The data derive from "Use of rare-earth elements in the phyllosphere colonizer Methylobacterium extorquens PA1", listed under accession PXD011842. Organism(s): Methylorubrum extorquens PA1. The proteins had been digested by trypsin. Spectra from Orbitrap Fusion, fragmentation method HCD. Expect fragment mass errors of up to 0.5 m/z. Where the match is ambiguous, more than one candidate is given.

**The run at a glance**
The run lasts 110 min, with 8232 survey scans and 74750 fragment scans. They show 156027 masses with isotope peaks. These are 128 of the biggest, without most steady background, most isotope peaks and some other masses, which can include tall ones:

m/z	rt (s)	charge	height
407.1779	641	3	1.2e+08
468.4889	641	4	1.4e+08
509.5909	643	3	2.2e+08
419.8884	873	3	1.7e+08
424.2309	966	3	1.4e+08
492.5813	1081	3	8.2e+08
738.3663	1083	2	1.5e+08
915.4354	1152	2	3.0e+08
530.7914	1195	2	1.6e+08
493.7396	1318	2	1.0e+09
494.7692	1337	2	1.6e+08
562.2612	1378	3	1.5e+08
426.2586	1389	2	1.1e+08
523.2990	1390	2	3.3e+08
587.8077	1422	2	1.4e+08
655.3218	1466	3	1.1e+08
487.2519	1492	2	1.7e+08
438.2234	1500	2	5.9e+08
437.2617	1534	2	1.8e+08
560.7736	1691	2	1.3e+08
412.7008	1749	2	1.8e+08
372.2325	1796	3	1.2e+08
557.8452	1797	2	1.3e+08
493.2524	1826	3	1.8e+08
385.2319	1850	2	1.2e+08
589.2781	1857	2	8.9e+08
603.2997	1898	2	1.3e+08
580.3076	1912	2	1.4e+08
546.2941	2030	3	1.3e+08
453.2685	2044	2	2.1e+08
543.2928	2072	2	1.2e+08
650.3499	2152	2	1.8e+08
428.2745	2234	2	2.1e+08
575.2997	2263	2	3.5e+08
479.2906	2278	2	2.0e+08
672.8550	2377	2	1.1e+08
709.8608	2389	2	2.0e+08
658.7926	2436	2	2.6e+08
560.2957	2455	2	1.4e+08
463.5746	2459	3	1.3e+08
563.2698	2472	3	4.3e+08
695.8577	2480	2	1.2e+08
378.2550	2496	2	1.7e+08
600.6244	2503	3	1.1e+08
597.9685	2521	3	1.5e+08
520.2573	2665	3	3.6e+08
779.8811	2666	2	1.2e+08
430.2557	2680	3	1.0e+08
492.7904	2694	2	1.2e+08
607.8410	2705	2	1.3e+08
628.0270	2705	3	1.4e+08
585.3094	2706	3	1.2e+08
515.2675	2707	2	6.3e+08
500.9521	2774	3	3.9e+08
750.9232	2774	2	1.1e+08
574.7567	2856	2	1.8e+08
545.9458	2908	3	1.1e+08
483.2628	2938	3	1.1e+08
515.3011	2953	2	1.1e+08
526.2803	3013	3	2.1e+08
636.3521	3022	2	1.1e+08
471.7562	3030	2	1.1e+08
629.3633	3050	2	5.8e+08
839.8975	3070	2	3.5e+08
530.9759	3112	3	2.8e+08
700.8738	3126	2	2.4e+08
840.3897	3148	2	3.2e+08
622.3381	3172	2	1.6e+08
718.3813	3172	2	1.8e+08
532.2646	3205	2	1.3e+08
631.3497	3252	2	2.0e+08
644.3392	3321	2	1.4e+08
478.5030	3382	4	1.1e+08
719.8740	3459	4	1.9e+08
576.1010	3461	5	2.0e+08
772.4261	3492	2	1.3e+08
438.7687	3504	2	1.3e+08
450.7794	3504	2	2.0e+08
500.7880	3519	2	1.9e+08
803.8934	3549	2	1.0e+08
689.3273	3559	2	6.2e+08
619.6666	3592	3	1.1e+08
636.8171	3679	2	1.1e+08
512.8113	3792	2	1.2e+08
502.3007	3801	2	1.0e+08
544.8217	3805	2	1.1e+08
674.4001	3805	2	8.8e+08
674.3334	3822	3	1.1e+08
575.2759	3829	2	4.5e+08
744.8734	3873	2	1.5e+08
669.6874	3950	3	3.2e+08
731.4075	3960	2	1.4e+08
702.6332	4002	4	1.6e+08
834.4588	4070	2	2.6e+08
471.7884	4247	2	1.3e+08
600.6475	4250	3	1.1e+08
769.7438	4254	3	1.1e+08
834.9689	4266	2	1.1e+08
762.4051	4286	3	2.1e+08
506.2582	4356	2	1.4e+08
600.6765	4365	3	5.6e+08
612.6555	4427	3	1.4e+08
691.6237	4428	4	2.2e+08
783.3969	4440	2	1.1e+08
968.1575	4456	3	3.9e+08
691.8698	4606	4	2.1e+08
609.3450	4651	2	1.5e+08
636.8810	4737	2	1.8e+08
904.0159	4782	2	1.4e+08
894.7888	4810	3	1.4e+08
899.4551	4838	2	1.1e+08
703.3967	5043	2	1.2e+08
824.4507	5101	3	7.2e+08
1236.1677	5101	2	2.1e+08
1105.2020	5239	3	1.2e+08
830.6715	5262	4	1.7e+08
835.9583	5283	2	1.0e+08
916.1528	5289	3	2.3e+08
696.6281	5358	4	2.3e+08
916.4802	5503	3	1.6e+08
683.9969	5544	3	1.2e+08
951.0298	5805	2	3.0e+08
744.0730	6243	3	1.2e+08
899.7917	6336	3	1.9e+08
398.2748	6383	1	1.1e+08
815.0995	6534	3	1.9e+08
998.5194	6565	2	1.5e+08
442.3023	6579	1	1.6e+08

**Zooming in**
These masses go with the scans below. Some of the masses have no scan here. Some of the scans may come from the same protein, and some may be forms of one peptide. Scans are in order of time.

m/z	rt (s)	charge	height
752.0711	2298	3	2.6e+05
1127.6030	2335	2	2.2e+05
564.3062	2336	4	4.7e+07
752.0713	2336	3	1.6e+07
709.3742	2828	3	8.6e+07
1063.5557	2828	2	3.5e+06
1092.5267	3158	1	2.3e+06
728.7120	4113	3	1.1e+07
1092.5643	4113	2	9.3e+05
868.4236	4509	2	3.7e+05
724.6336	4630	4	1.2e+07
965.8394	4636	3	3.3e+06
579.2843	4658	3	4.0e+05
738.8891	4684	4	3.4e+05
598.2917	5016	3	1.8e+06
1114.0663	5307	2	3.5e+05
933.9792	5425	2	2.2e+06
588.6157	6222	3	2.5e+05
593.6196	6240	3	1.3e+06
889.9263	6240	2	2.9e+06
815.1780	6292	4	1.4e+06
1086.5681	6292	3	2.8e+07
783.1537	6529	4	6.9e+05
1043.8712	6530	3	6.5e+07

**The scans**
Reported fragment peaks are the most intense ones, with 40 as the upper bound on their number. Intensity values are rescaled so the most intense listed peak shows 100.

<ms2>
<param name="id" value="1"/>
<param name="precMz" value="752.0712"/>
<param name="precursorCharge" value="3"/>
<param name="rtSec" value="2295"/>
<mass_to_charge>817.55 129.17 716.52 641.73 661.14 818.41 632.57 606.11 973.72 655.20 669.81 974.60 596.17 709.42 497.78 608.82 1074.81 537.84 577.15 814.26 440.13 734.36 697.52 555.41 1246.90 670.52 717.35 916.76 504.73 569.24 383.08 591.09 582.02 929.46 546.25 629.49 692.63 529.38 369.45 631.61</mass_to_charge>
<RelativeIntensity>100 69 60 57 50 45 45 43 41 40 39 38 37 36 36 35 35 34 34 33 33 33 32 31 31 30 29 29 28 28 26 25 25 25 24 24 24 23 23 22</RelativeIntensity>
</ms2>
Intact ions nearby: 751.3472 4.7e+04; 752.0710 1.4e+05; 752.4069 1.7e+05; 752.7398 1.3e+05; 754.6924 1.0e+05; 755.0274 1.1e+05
ID: KAVMVVHNETATGVTSNIGAVR (confidence 99%)
Protein: Serine--glyoxylate aminotransferase (KEC54_10185, A0AAX3WMZ9, Methylorubrum extorquens)
Fragment matches: 504.73 (b9++), 529.38 (b5), 537.84 (y11++), 555.41 (b10++), 582.02 (b11-H2O++), 591.09 (b11++), 629.49 (y6), 632.57 (b12-H2O++), 641.73 (b12++), 661.14 (b13-H2O++ or b20+++), 669.81 (b13++), 716.52 (y7), 717.35 (y7 isotope), 814.26 (y16++), 817.55 (y8), 818.41 (y8 isotope), 916.76 (y9), 973.72 (y10), 1074.81 (y11), 1246.90 (y13)

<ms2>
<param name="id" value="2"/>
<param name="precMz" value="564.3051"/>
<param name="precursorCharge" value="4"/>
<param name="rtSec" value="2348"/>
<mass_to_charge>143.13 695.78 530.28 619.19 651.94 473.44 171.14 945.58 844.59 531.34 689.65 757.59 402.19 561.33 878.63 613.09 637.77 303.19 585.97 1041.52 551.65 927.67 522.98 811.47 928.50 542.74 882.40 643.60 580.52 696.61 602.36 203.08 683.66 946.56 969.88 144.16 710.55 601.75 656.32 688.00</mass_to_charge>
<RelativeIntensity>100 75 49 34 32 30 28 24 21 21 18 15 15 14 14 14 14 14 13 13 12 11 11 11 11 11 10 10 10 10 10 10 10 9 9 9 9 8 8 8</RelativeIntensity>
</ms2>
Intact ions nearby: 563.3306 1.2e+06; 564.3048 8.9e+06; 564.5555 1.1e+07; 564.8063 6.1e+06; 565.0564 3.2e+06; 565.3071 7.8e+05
ID: AVMVVHNETATGVTSNIGAVRK (confidence 99%)
Protein: Serine--glyoxylate aminotransferase (KEC54_10185, A0AAX3WMZ9, Methylorubrum extorquens)
Fragment matches: 143.13 (a2), 171.14 (b2), 303.19 (y2), 402.19 (y3), 473.44 (y4), 522.98 (y10++), 530.28 (y5), 531.34 (y5 isotope), 551.65 (y11++), 585.97 (y17+++), 601.75 (y12++), 637.77 (y13++), 643.60 (y6), 651.94 (y19+++), 688.00 (y14++), 695.78 (y20+++), 757.59 (y7), 844.59 (y8), 945.58 (y9), 946.56 (y9 isotope)

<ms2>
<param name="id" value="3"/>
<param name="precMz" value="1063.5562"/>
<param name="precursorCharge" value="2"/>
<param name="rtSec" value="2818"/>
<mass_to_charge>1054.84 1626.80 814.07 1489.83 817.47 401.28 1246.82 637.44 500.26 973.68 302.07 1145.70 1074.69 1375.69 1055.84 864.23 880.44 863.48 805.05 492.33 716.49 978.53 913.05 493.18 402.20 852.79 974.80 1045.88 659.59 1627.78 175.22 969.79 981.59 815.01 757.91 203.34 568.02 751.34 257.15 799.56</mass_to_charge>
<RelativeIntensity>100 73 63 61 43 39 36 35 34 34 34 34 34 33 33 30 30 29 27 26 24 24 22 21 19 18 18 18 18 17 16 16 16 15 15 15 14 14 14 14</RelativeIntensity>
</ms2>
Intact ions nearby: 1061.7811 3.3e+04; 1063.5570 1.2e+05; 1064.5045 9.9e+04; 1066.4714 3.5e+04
Against scan 2, the neutral mass is about 128.09 Da lighter. Shifted by that mass: that scan's y2 to 175.22 (y1 here), y8 to 716.49 (y7 here), y9 to 817.47 (y8 here).
ID: AVMVVHNETATGVTSNIGAVR (confidence 99%)
Protein: Serine--glyoxylate aminotransferase (KEC54_10185, A0AAX3WMZ9, Methylorubrum extorquens)
Fragment matches: 175.22 (y1), 257.15 (y2-NH3), 302.07 (b3), 401.28 (b4), 500.26 (b5), 637.44 (b6), 716.49 (y7), 751.34 (b7), 799.56 (y8-H2O), 805.05 (y16-H2O++), 814.07 (y16++), 817.47 (y8), 863.48 (b8-NH3 or y17++), 880.44 (b8), 913.05 (y18++), 969.79 (y19-H2O++), 973.68 (y10), 974.80 (y10 isotope), 978.53 (y19++), 981.59 (b9), 1054.84 (p-H2O++), 1074.69 (y11), 1145.70 (y12), 1246.82 (y13), 1375.69 (y14), 1489.83 (y15), 1626.80 (y16), 1627.78 (y16 isotope)

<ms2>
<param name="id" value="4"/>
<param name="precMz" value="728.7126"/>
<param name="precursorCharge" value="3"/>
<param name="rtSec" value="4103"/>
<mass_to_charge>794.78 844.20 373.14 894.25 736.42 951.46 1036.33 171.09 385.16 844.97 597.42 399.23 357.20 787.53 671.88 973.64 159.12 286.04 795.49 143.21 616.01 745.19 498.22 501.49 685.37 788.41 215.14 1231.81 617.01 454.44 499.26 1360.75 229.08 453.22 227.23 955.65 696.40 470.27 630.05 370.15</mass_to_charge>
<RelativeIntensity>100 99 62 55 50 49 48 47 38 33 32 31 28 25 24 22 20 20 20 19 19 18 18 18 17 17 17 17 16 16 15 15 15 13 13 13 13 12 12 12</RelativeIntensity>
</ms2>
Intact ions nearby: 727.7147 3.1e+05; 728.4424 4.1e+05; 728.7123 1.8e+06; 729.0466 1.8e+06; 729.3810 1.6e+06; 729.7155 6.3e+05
ID: LGLDVVVQEEEWGTGAKPEK (confidence 99%)
Protein: Serine--glyoxylate aminotransferase (KEC54_10185, A0AAX3WMZ9, Methylorubrum extorquens)
Fragment matches: 143.21 (a2), 159.12 (W immonium), 171.09 (b2), 373.14 (y3), 399.23 (b4), 454.44 (y12+++), 470.27 (a5), 498.22 (b5), 501.49 (y4), 597.42 (b6), 671.88 (y12-H2O++), 696.40 (b7), 745.19 (y13++), 787.53 (y8), 794.78 (y14++), 844.20 (y15++), 951.46 (y17++), 973.64 (y9), 1036.33 (y19++), 1231.81 (y11), 1360.75 (y12)

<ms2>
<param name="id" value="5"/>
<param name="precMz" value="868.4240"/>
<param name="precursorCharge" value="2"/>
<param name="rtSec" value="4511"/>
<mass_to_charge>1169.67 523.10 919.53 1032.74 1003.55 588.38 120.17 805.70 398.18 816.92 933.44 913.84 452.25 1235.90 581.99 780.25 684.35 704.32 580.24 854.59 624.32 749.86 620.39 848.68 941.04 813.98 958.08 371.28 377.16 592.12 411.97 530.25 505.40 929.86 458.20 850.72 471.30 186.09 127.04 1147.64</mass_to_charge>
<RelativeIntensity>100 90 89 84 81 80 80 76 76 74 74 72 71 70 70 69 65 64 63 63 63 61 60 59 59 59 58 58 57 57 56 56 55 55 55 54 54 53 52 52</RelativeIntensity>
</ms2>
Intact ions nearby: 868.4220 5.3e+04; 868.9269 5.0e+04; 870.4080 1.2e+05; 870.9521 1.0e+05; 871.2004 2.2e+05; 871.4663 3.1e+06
ID: FGQFSHLWIDMAQR (confidence 90%)
Protein: Serine--glyoxylate aminotransferase (KEC54_10185, A0AAX3WMZ9, Methylorubrum extorquens)
Fragment matches: 505.40 (y4), 620.39 (y5), 704.32 (b6), 919.53 (y7), 1003.55 (b8), 1032.74 (y8), 1169.67 (y9)

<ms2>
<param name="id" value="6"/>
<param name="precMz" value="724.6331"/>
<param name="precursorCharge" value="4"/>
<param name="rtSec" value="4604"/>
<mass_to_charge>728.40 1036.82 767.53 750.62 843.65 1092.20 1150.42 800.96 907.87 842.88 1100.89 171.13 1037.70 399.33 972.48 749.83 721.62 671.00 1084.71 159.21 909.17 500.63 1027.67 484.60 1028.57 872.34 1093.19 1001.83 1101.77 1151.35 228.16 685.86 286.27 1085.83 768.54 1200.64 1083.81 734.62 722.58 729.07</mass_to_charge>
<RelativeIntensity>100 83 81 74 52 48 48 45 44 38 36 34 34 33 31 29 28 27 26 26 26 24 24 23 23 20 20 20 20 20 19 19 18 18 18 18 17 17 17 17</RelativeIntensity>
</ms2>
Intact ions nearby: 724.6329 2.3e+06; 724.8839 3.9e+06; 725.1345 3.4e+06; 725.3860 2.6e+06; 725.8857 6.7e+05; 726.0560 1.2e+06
Compared with scan 4, the neutral mass is about 711.39 Da heavier. The peaks in common include scan 4's b2 and b4. Shifted by that mass, divided by the ion's charge: scan 4's y3 to 1084.71 (y9 here), y13++ to 1100.89 (y19++ here), y14++ to 1150.42 (y20++ here).
ID: LGLDVVVQEEEWGTGAKPEKIEEALR (confidence 99%)
Protein: Serine--glyoxylate aminotransferase (KEC54_10185, A0AAX3WMZ9, Methylorubrum extorquens)
Fragment matches: 159.21 (W immonium), 171.13 (b2), 399.33 (b4), 500.63 (y14+++), 671.00 (y12++), 721.62 (y13++), 749.83 (y14++), 767.53 (y20+++), 842.88 (y15++ or b16++), 907.87 (y16++), 972.48 (y17++), 1027.67 (y18-H2O++), 1036.82 (y18++), 1083.81 (b20++), 1084.71 (y9), 1085.83 (y9 isotope), 1100.89 (y19++), 1150.42 (y20++)

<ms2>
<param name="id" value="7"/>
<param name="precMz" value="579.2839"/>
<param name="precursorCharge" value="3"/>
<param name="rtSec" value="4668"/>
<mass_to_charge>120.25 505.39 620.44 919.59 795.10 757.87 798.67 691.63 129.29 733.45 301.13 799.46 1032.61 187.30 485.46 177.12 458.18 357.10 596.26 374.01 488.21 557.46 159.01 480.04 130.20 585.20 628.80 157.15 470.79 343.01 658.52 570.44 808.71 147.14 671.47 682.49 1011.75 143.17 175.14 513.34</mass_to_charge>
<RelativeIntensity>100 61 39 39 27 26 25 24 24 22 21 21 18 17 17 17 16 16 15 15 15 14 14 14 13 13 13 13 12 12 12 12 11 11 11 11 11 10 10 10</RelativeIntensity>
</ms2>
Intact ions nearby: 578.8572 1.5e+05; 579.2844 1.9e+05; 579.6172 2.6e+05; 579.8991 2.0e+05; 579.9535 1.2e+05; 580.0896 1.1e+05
The same neutral mass as scan 5, at another charge, but 3 min later. The peaks in common include scan 5's y4, y5, y7 and y8.
ID: FGQFSHLWIDMAQR (confidence 99%)
Protein: Serine--glyoxylate aminotransferase (KEC54_10185, A0AAX3WMZ9, Methylorubrum extorquens)
Fragment matches: 120.25 (F immonium), 157.15 (y1-H2O), 159.01 (W immonium), 175.14 (y1), 177.12 (a2), 488.21 (y4-NH3), 505.39 (y4), 585.20 (y9++), 620.44 (y5), 628.80 (y10++), 733.45 (y6), 795.10 (y13++), 919.59 (y7), 1032.61 (y8)

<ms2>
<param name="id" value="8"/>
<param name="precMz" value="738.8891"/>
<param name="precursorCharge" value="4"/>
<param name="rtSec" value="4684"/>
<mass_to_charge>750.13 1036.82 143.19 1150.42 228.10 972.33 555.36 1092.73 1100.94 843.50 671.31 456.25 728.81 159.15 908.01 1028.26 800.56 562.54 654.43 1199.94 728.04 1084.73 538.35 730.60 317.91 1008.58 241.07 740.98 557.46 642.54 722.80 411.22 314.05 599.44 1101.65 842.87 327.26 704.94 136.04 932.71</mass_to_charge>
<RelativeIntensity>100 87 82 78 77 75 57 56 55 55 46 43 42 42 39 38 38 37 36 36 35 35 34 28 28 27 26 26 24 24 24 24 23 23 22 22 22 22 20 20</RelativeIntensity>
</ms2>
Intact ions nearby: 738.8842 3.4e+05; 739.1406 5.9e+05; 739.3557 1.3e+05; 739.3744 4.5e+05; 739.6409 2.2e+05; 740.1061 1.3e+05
Relative to scan 6, this peptide measures about 57.02 Da heavier. The peaks in common include that scan's y9, y14++, y17++, y18++, y19++ and y20++. Shifted by that mass: scan 6's b2 to 228.10, b4 to 456.25.
ID: [+57.0215]-LGLDVVVQEEEWGTGAKPEKIEEALR (confidence 65%)
Protein: Serine--glyoxylate aminotransferase (KEC54_10185, A0AAX3WMZ9, Methylorubrum extorquens), if the peptide is right
Fragment matches: 143.19 (a1), 159.15 (W immonium), 228.10 (b2), 456.25 (b4), 555.36 (b5), 562.54 (y15+++), 599.44 (y5-H2O or y16-H2O+++), 642.54 (y11++ or y17-H2O+++), 654.43 (b6), 730.60 (y6), 740.98 (y14-H2O++), 750.13 (y14++), 800.56 (y21+++), 842.87 (y15++), 972.33 (y17++), 1036.82 (y18++), 1084.73 (y9), 1100.94 (y19++), 1150.42 (y20++), 1199.94 (y21++)

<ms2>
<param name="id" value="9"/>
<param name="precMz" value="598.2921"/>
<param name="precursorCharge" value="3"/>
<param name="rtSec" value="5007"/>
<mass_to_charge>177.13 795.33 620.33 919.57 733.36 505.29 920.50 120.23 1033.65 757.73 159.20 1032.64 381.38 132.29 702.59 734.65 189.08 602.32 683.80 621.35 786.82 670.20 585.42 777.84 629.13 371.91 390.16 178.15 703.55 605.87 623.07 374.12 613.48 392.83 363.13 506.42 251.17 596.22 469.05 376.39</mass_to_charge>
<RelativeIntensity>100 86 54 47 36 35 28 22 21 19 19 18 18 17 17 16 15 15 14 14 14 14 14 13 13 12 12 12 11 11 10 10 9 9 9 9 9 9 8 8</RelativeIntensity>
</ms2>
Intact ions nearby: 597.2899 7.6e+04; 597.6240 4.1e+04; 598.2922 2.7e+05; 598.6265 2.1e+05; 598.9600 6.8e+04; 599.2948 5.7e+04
Against scan 5, the neutral mass is about 57.02 Da heavier. Shared peaks include that scan's y4, y5, y7 and y8.
ID: [+57.0215]-FGQFSHLWIDMAQR (confidence 65%)
Protein: Serine--glyoxylate aminotransferase (KEC54_10185, A0AAX3WMZ9, Methylorubrum extorquens), if the peptide is right
Fragment matches: 120.23 (F immonium), 159.20 (W immonium), 177.13 (a1), 374.12 (y3), 381.38 (b6++), 390.16 (b3), 505.29 (y4), 506.42 (y4 isotope), 585.42 (y9++), 602.32 (y5-H2O), 620.33 (y5), 621.35 (y5 isotope), 629.13 (y10++), 702.59 (y11++), 733.36 (y6), 795.33 (y13++), 919.57 (y7), 920.50 (y7 isotope), 1032.64 (y8)

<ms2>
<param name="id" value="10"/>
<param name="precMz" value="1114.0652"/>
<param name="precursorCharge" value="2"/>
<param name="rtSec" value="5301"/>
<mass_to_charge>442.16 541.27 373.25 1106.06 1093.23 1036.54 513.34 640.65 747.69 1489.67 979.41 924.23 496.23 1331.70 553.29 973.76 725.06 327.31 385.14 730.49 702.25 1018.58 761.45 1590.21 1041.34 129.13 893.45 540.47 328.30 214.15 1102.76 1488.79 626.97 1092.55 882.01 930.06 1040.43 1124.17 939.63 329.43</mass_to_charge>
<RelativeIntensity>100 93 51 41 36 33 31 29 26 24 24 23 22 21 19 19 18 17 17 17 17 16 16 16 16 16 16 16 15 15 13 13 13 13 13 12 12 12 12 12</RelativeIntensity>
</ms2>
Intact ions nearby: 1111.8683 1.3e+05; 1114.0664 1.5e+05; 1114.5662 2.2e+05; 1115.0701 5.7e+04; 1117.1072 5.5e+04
Relative to scan 4, this peptide measures about 43.00 Da heavier. Shared peaks include that scan's y3 and y9. Moved by the same mass: scan 4's b2 to 214.15, b4 to 442.16, b5 to 541.27, b6 to 640.65.
ID: [+43.0058]-LGLDVVVQEEEWGTGAKPEK (confidence 85%)
Protein: Serine--glyoxylate aminotransferase (KEC54_10185, A0AAX3WMZ9, Methylorubrum extorquens)
Fragment matches: 129.13 (a1 or y1-H2O), 214.15 (b2), 327.31 (b3), 373.25 (y3), 442.16 (b4), 513.34 (a5), 541.27 (b5), 640.65 (b6), 730.49 (y7), 893.45 (y16++), 973.76 (y9), 979.41 (b9-NH3), 1041.34 (b19++), 1102.76 (y10), 1488.79 (y13)

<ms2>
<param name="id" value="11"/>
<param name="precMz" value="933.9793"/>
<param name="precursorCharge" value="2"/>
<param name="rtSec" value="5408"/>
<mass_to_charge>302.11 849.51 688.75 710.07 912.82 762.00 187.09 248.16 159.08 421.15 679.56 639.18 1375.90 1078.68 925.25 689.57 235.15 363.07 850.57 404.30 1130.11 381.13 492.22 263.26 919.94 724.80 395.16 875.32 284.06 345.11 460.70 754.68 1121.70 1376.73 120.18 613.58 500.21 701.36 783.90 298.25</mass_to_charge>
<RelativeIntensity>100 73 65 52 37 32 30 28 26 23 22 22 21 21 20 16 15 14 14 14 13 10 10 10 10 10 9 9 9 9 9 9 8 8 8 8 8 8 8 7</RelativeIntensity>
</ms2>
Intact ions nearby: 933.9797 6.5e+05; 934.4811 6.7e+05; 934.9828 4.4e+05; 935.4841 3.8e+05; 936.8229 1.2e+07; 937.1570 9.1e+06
ID: SVDFPSLTK[+43.0058]PLFEDTK (confidence 65%)
Protein: Serine--glyoxylate aminotransferase (KEC54_10185, A0AAX3WMZ9, Methylorubrum extorquens), if the peptide is right
Fragment matches: 120.18 (F immonium), 159.08 (a2), 187.09 (b2), 248.16 (y2), 284.06 (b3-H2O), 302.11 (b3), 345.11 (y3-H2O), 363.07 (y3), 421.15 (a4), 492.22 (y4), 639.18 (y5), 688.75 (b12++), 710.07 (y12++), 783.90 (y13++), 849.51 (y7), 850.57 (y7 isotope), 925.25 (p-H2O++), 1121.70 (y9)

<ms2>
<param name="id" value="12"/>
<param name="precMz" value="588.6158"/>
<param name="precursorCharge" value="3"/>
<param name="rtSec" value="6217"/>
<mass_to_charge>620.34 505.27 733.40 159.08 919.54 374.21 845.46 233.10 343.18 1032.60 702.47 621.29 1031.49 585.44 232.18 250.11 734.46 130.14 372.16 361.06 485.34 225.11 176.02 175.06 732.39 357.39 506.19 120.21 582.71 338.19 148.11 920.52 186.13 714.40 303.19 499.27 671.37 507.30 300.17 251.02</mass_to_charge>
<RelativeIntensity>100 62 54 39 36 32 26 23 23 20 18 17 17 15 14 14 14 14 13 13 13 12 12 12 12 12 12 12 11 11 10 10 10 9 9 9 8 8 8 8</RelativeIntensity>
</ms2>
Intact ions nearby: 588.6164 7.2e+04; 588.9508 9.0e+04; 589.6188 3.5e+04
Against scan 5, this peptide measures about 27.99 Da heavier. The peaks in common include that scan's y4, y5, y7 and y8. Moved by the same mass: scan 5's b6 to 732.39, b8 to 1031.49.
ID: [+27.9949]-FGQFSHLWIDMAQR (confidence 75%)
Protein: Serine--glyoxylate aminotransferase (KEC54_10185, A0AAX3WMZ9, Methylorubrum extorquens), if the peptide is right
Fragment matches: 120.21 (F immonium), 148.11 (a1), 159.08 (W immonium), 175.06 (y1), 176.02 (b1), 233.10 (b2), 303.19 (y2), 343.18 (b3-H2O), 361.06 (b3), 374.21 (y3), 505.27 (y4), 506.19 (y4 isotope), 582.71 (p-H2O+++), 585.44 (y9++), 620.34 (y5), 621.29 (y5 isotope), 702.47 (y11++), 714.40 (b6-H2O), 732.39 (b6), 733.40 (y6), 734.46 (y6 isotope), 845.46 (b7), 919.54 (y7), 920.52 (y7 isotope), 1031.49 (b8), 1032.60 (y8)

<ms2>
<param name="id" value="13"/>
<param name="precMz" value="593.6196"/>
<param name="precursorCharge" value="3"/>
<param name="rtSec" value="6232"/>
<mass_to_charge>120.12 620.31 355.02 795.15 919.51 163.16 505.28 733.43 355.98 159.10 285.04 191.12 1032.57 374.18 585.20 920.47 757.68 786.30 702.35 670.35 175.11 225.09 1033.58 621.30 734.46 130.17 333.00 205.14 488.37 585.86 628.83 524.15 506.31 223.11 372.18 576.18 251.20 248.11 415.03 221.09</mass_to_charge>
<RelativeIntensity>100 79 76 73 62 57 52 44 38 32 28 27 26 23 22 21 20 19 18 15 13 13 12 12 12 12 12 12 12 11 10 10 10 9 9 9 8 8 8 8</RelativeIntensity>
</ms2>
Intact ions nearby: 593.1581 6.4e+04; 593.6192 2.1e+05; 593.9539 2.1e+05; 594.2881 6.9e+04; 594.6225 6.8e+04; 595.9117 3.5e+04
Relative to scan 5, the neutral mass is about 43.00 Da heavier. Shared peaks include that scan's y4, y5, y7 and y8.
ID: [+43.0058]-FGQFSHLWIDMAQR (confidence 85%)
Protein: Serine--glyoxylate aminotransferase (KEC54_10185, A0AAX3WMZ9, Methylorubrum extorquens)
Fragment matches: 120.12 (F immonium), 159.10 (W immonium), 163.16 (a1), 175.11 (y1), 191.12 (b1), 248.11 (b2), 374.18 (y3 or b6++), 505.28 (y4), 506.31 (y4 isotope), 585.20 (y9++), 620.31 (y5), 621.30 (y5 isotope), 628.83 (y10++ or b10-H2O++), 702.35 (y11++), 733.43 (y6), 734.46 (y6 isotope), 795.15 (y13++), 919.51 (y7), 920.47 (y7 isotope), 1032.57 (y8), 1033.58 (y8 isotope)

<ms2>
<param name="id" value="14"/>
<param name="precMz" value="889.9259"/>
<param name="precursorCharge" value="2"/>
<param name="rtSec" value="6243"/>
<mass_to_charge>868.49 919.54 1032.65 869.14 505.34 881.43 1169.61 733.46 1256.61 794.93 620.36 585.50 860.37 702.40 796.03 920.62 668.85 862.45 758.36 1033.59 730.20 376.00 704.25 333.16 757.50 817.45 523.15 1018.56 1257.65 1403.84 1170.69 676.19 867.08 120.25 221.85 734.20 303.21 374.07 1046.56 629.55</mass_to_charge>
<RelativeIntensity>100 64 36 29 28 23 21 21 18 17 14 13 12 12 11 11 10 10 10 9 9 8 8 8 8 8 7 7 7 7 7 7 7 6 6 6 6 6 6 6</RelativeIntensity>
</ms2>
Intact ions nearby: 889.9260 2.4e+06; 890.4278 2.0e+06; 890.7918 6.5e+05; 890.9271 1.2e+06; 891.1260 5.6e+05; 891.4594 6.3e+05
Same neutral mass as scan 13, at another charge and at about the same time. The peaks in common include that scan's y5, y6, y7, y8, y9++, y11++ and y13++.
ID: [+43.0058]-FGQFSHLWIDMAQR (confidence 85%)
Protein: Serine--glyoxylate aminotransferase (KEC54_10185, A0AAX3WMZ9, Methylorubrum extorquens)
Fragment matches: 120.25 (F immonium), 303.21 (y2), 505.34 (y4 or b4-H2O), 585.50 (y9++), 620.36 (y5), 702.40 (y11++), 733.46 (y6), 757.50 (y12-H2O++), 794.93 (y13++), 860.37 (b7), 919.54 (y7), 920.62 (y7 isotope), 1018.56 (a8), 1032.65 (y8), 1033.59 (y8 isotope), 1046.56 (b8), 1169.61 (y9), 1170.69 (y9 isotope), 1256.61 (y10 or b10-H2O), 1403.84 (y11)

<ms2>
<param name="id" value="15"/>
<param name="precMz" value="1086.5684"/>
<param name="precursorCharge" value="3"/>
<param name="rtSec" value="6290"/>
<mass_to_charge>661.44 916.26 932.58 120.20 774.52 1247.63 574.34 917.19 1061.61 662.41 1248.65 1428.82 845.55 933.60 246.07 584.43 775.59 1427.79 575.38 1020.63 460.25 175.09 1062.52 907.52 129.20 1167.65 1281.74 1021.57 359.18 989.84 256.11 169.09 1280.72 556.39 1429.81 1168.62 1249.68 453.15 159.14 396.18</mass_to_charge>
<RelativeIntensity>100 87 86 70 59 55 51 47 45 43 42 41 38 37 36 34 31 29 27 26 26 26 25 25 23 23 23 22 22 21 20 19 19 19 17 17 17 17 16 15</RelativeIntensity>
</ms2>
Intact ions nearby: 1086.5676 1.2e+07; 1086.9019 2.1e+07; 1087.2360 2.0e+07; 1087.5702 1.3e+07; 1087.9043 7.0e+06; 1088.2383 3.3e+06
ID: KVFGSTEGTIFLFPASGTGIWESALSNTLAR (confidence 99%)
Protein: Serine--glyoxylate aminotransferase (KEC54_10185, A0AAX3WMZ9, Methylorubrum extorquens)
Fragment matches: 120.20 (F immonium), 159.14 (W immonium), 175.09 (y1), 246.07 (y2), 359.18 (y3), 460.25 (y4), 556.39 (y5-H2O), 574.34 (y5), 584.43 (b11++), 661.44 (y6), 662.41 (y6 isotope), 774.52 (y7), 775.59 (y7 isotope), 845.55 (y8), 907.52 (b9), 916.26 (y18++), 932.58 (y9), 933.60 (y9 isotope), 989.84 (y19++), 1020.63 (b10), 1061.61 (y10), 1062.52 (y10 isotope), 1167.65 (b11), 1168.62 (b11 isotope), 1247.63 (y11), 1248.65 (y11 isotope), 1280.72 (b12), 1427.79 (b13)

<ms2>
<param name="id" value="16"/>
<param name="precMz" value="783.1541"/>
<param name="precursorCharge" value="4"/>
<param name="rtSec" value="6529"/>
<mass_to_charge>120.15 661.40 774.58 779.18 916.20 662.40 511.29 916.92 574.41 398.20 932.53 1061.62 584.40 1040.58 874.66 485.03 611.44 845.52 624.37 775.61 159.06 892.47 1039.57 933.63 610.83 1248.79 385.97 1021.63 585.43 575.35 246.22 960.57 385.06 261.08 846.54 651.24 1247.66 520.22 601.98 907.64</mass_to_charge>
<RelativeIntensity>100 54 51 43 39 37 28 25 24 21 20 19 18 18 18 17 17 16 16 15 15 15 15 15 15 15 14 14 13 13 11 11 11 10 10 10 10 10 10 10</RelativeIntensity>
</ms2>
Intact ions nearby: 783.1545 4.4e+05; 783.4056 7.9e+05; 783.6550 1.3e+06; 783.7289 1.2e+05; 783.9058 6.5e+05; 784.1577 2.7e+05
Against scan 15, the neutral mass is about 128.10 Da lighter. The peaks in common include scan 15's y5, y6, y7, y8, y9, y10, y11 and y18++. Shifted by that mass: scan 15's b10 to 892.47 (b9 here), b11 to 1039.57 (b10 here).
ID: VFGSTEGTIFLFPASGTGIWESALSNTLAR (confidence 90%)
Protein: Serine--glyoxylate aminotransferase (KEC54_10185, A0AAX3WMZ9, Methylorubrum extorquens)
Fragment matches: 120.15 (F immonium), 159.06 (W immonium), 246.22 (y2), 574.41 (y5), 624.37 (y11++), 661.40 (y6), 774.58 (y7), 775.61 (y7 isotope), 845.52 (y8), 846.54 (y8 isotope), 892.47 (b9), 916.20 (y18++), 932.53 (y9), 933.63 (y9 isotope), 1021.63 (b10-H2O), 1039.57 (b10), 1061.62 (y10), 1247.66 (y11)

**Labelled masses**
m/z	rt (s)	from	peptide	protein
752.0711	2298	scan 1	KAVMVVHNETATGVTSNIGAVR	Serine--glyoxylate aminotransferase (A0AAX3WMZ9)
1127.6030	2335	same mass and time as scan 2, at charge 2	AVMVVHNETATGVTSNIGAVRK	Serine--glyoxylate aminotransferase (A0AAX3WMZ9)
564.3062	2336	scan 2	AVMVVHNETATGVTSNIGAVRK	Serine--glyoxylate aminotransferase (A0AAX3WMZ9)
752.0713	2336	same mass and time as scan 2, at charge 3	AVMVVHNETATGVTSNIGAVRK	Serine--glyoxylate aminotransferase (A0AAX3WMZ9)
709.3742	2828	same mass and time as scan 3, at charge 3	AVMVVHNETATGVTSNIGAVR	Serine--glyoxylate aminotransferase (A0AAX3WMZ9)
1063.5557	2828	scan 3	AVMVVHNETATGVTSNIGAVR	Serine--glyoxylate aminotransferase (A0AAX3WMZ9)
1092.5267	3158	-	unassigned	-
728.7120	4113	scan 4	LGLDVVVQEEEWGTGAKPEK	Serine--glyoxylate aminotransferase (A0AAX3WMZ9)
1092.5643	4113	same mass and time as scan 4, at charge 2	LGLDVVVQEEEWGTGAKPEK	Serine--glyoxylate aminotransferase (A0AAX3WMZ9)
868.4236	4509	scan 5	FGQFSHLWIDMAQR	Serine--glyoxylate aminotransferase (A0AAX3WMZ9)
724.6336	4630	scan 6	LGLDVVVQEEEWGTGAKPEKIEEALR	Serine--glyoxylate aminotransferase (A0AAX3WMZ9)
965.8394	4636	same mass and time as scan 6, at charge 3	LGLDVVVQEEEWGTGAKPEKIEEALR	Serine--glyoxylate aminotransferase (A0AAX3WMZ9)
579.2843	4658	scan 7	FGQFSHLWIDMAQR	Serine--glyoxylate aminotransferase (A0AAX3WMZ9)
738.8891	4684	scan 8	[+57.0215]-LGLDVVVQEEEWGTGAKPEKIEEALR (uncertain)	Serine--glyoxylate aminotransferase (A0AAX3WMZ9), if the peptide is right
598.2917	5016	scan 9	[+57.0215]-FGQFSHLWIDMAQR (uncertain)	Serine--glyoxylate aminotransferase (A0AAX3WMZ9), if the peptide is right
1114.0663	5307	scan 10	[+43.0058]-LGLDVVVQEEEWGTGAKPEK	Serine--glyoxylate aminotransferase (A0AAX3WMZ9)
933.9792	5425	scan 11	SVDFPSLTK[+43.0058]PLFEDTK (uncertain)	Serine--glyoxylate aminotransferase (A0AAX3WMZ9), if the peptide is right
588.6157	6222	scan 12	[+27.9949]-FGQFSHLWIDMAQR (uncertain)	Serine--glyoxylate aminotransferase (A0AAX3WMZ9), if the peptide is right
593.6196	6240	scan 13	[+43.0058]-FGQFSHLWIDMAQR	Serine--glyoxylate aminotransferase (A0AAX3WMZ9)
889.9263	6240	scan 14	[+43.0058]-FGQFSHLWIDMAQR	Serine--glyoxylate aminotransferase (A0AAX3WMZ9)
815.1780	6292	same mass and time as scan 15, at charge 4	KVFGSTEGTIFLFPASGTGIWESALSNTLAR	Serine--glyoxylate aminotransferase (A0AAX3WMZ9)
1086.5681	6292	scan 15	KVFGSTEGTIFLFPASGTGIWESALSNTLAR	Serine--glyoxylate aminotransferase (A0AAX3WMZ9)
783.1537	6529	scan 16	VFGSTEGTIFLFPASGTGIWESALSNTLAR	Serine--glyoxylate aminotransferase (A0AAX3WMZ9)
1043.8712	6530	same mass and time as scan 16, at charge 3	VFGSTEGTIFLFPASGTGIWESALSNTLAR	Serine--glyoxylate aminotransferase (A0AAX3WMZ9)

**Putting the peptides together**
- Scans 1, 2, 3, 4, 5, 6, 7, 10, 13, 14, 15 and 16: 8 peptides of Serine--glyoxylate aminotransferase (KEC54_10185, A0AAX3WMZ9, Methylorubrum extorquens). These scans cover residues 53-83, 92-131 and 139-161 of its 402 residues. Scans 8, 9, 11 and 12 may belong here too.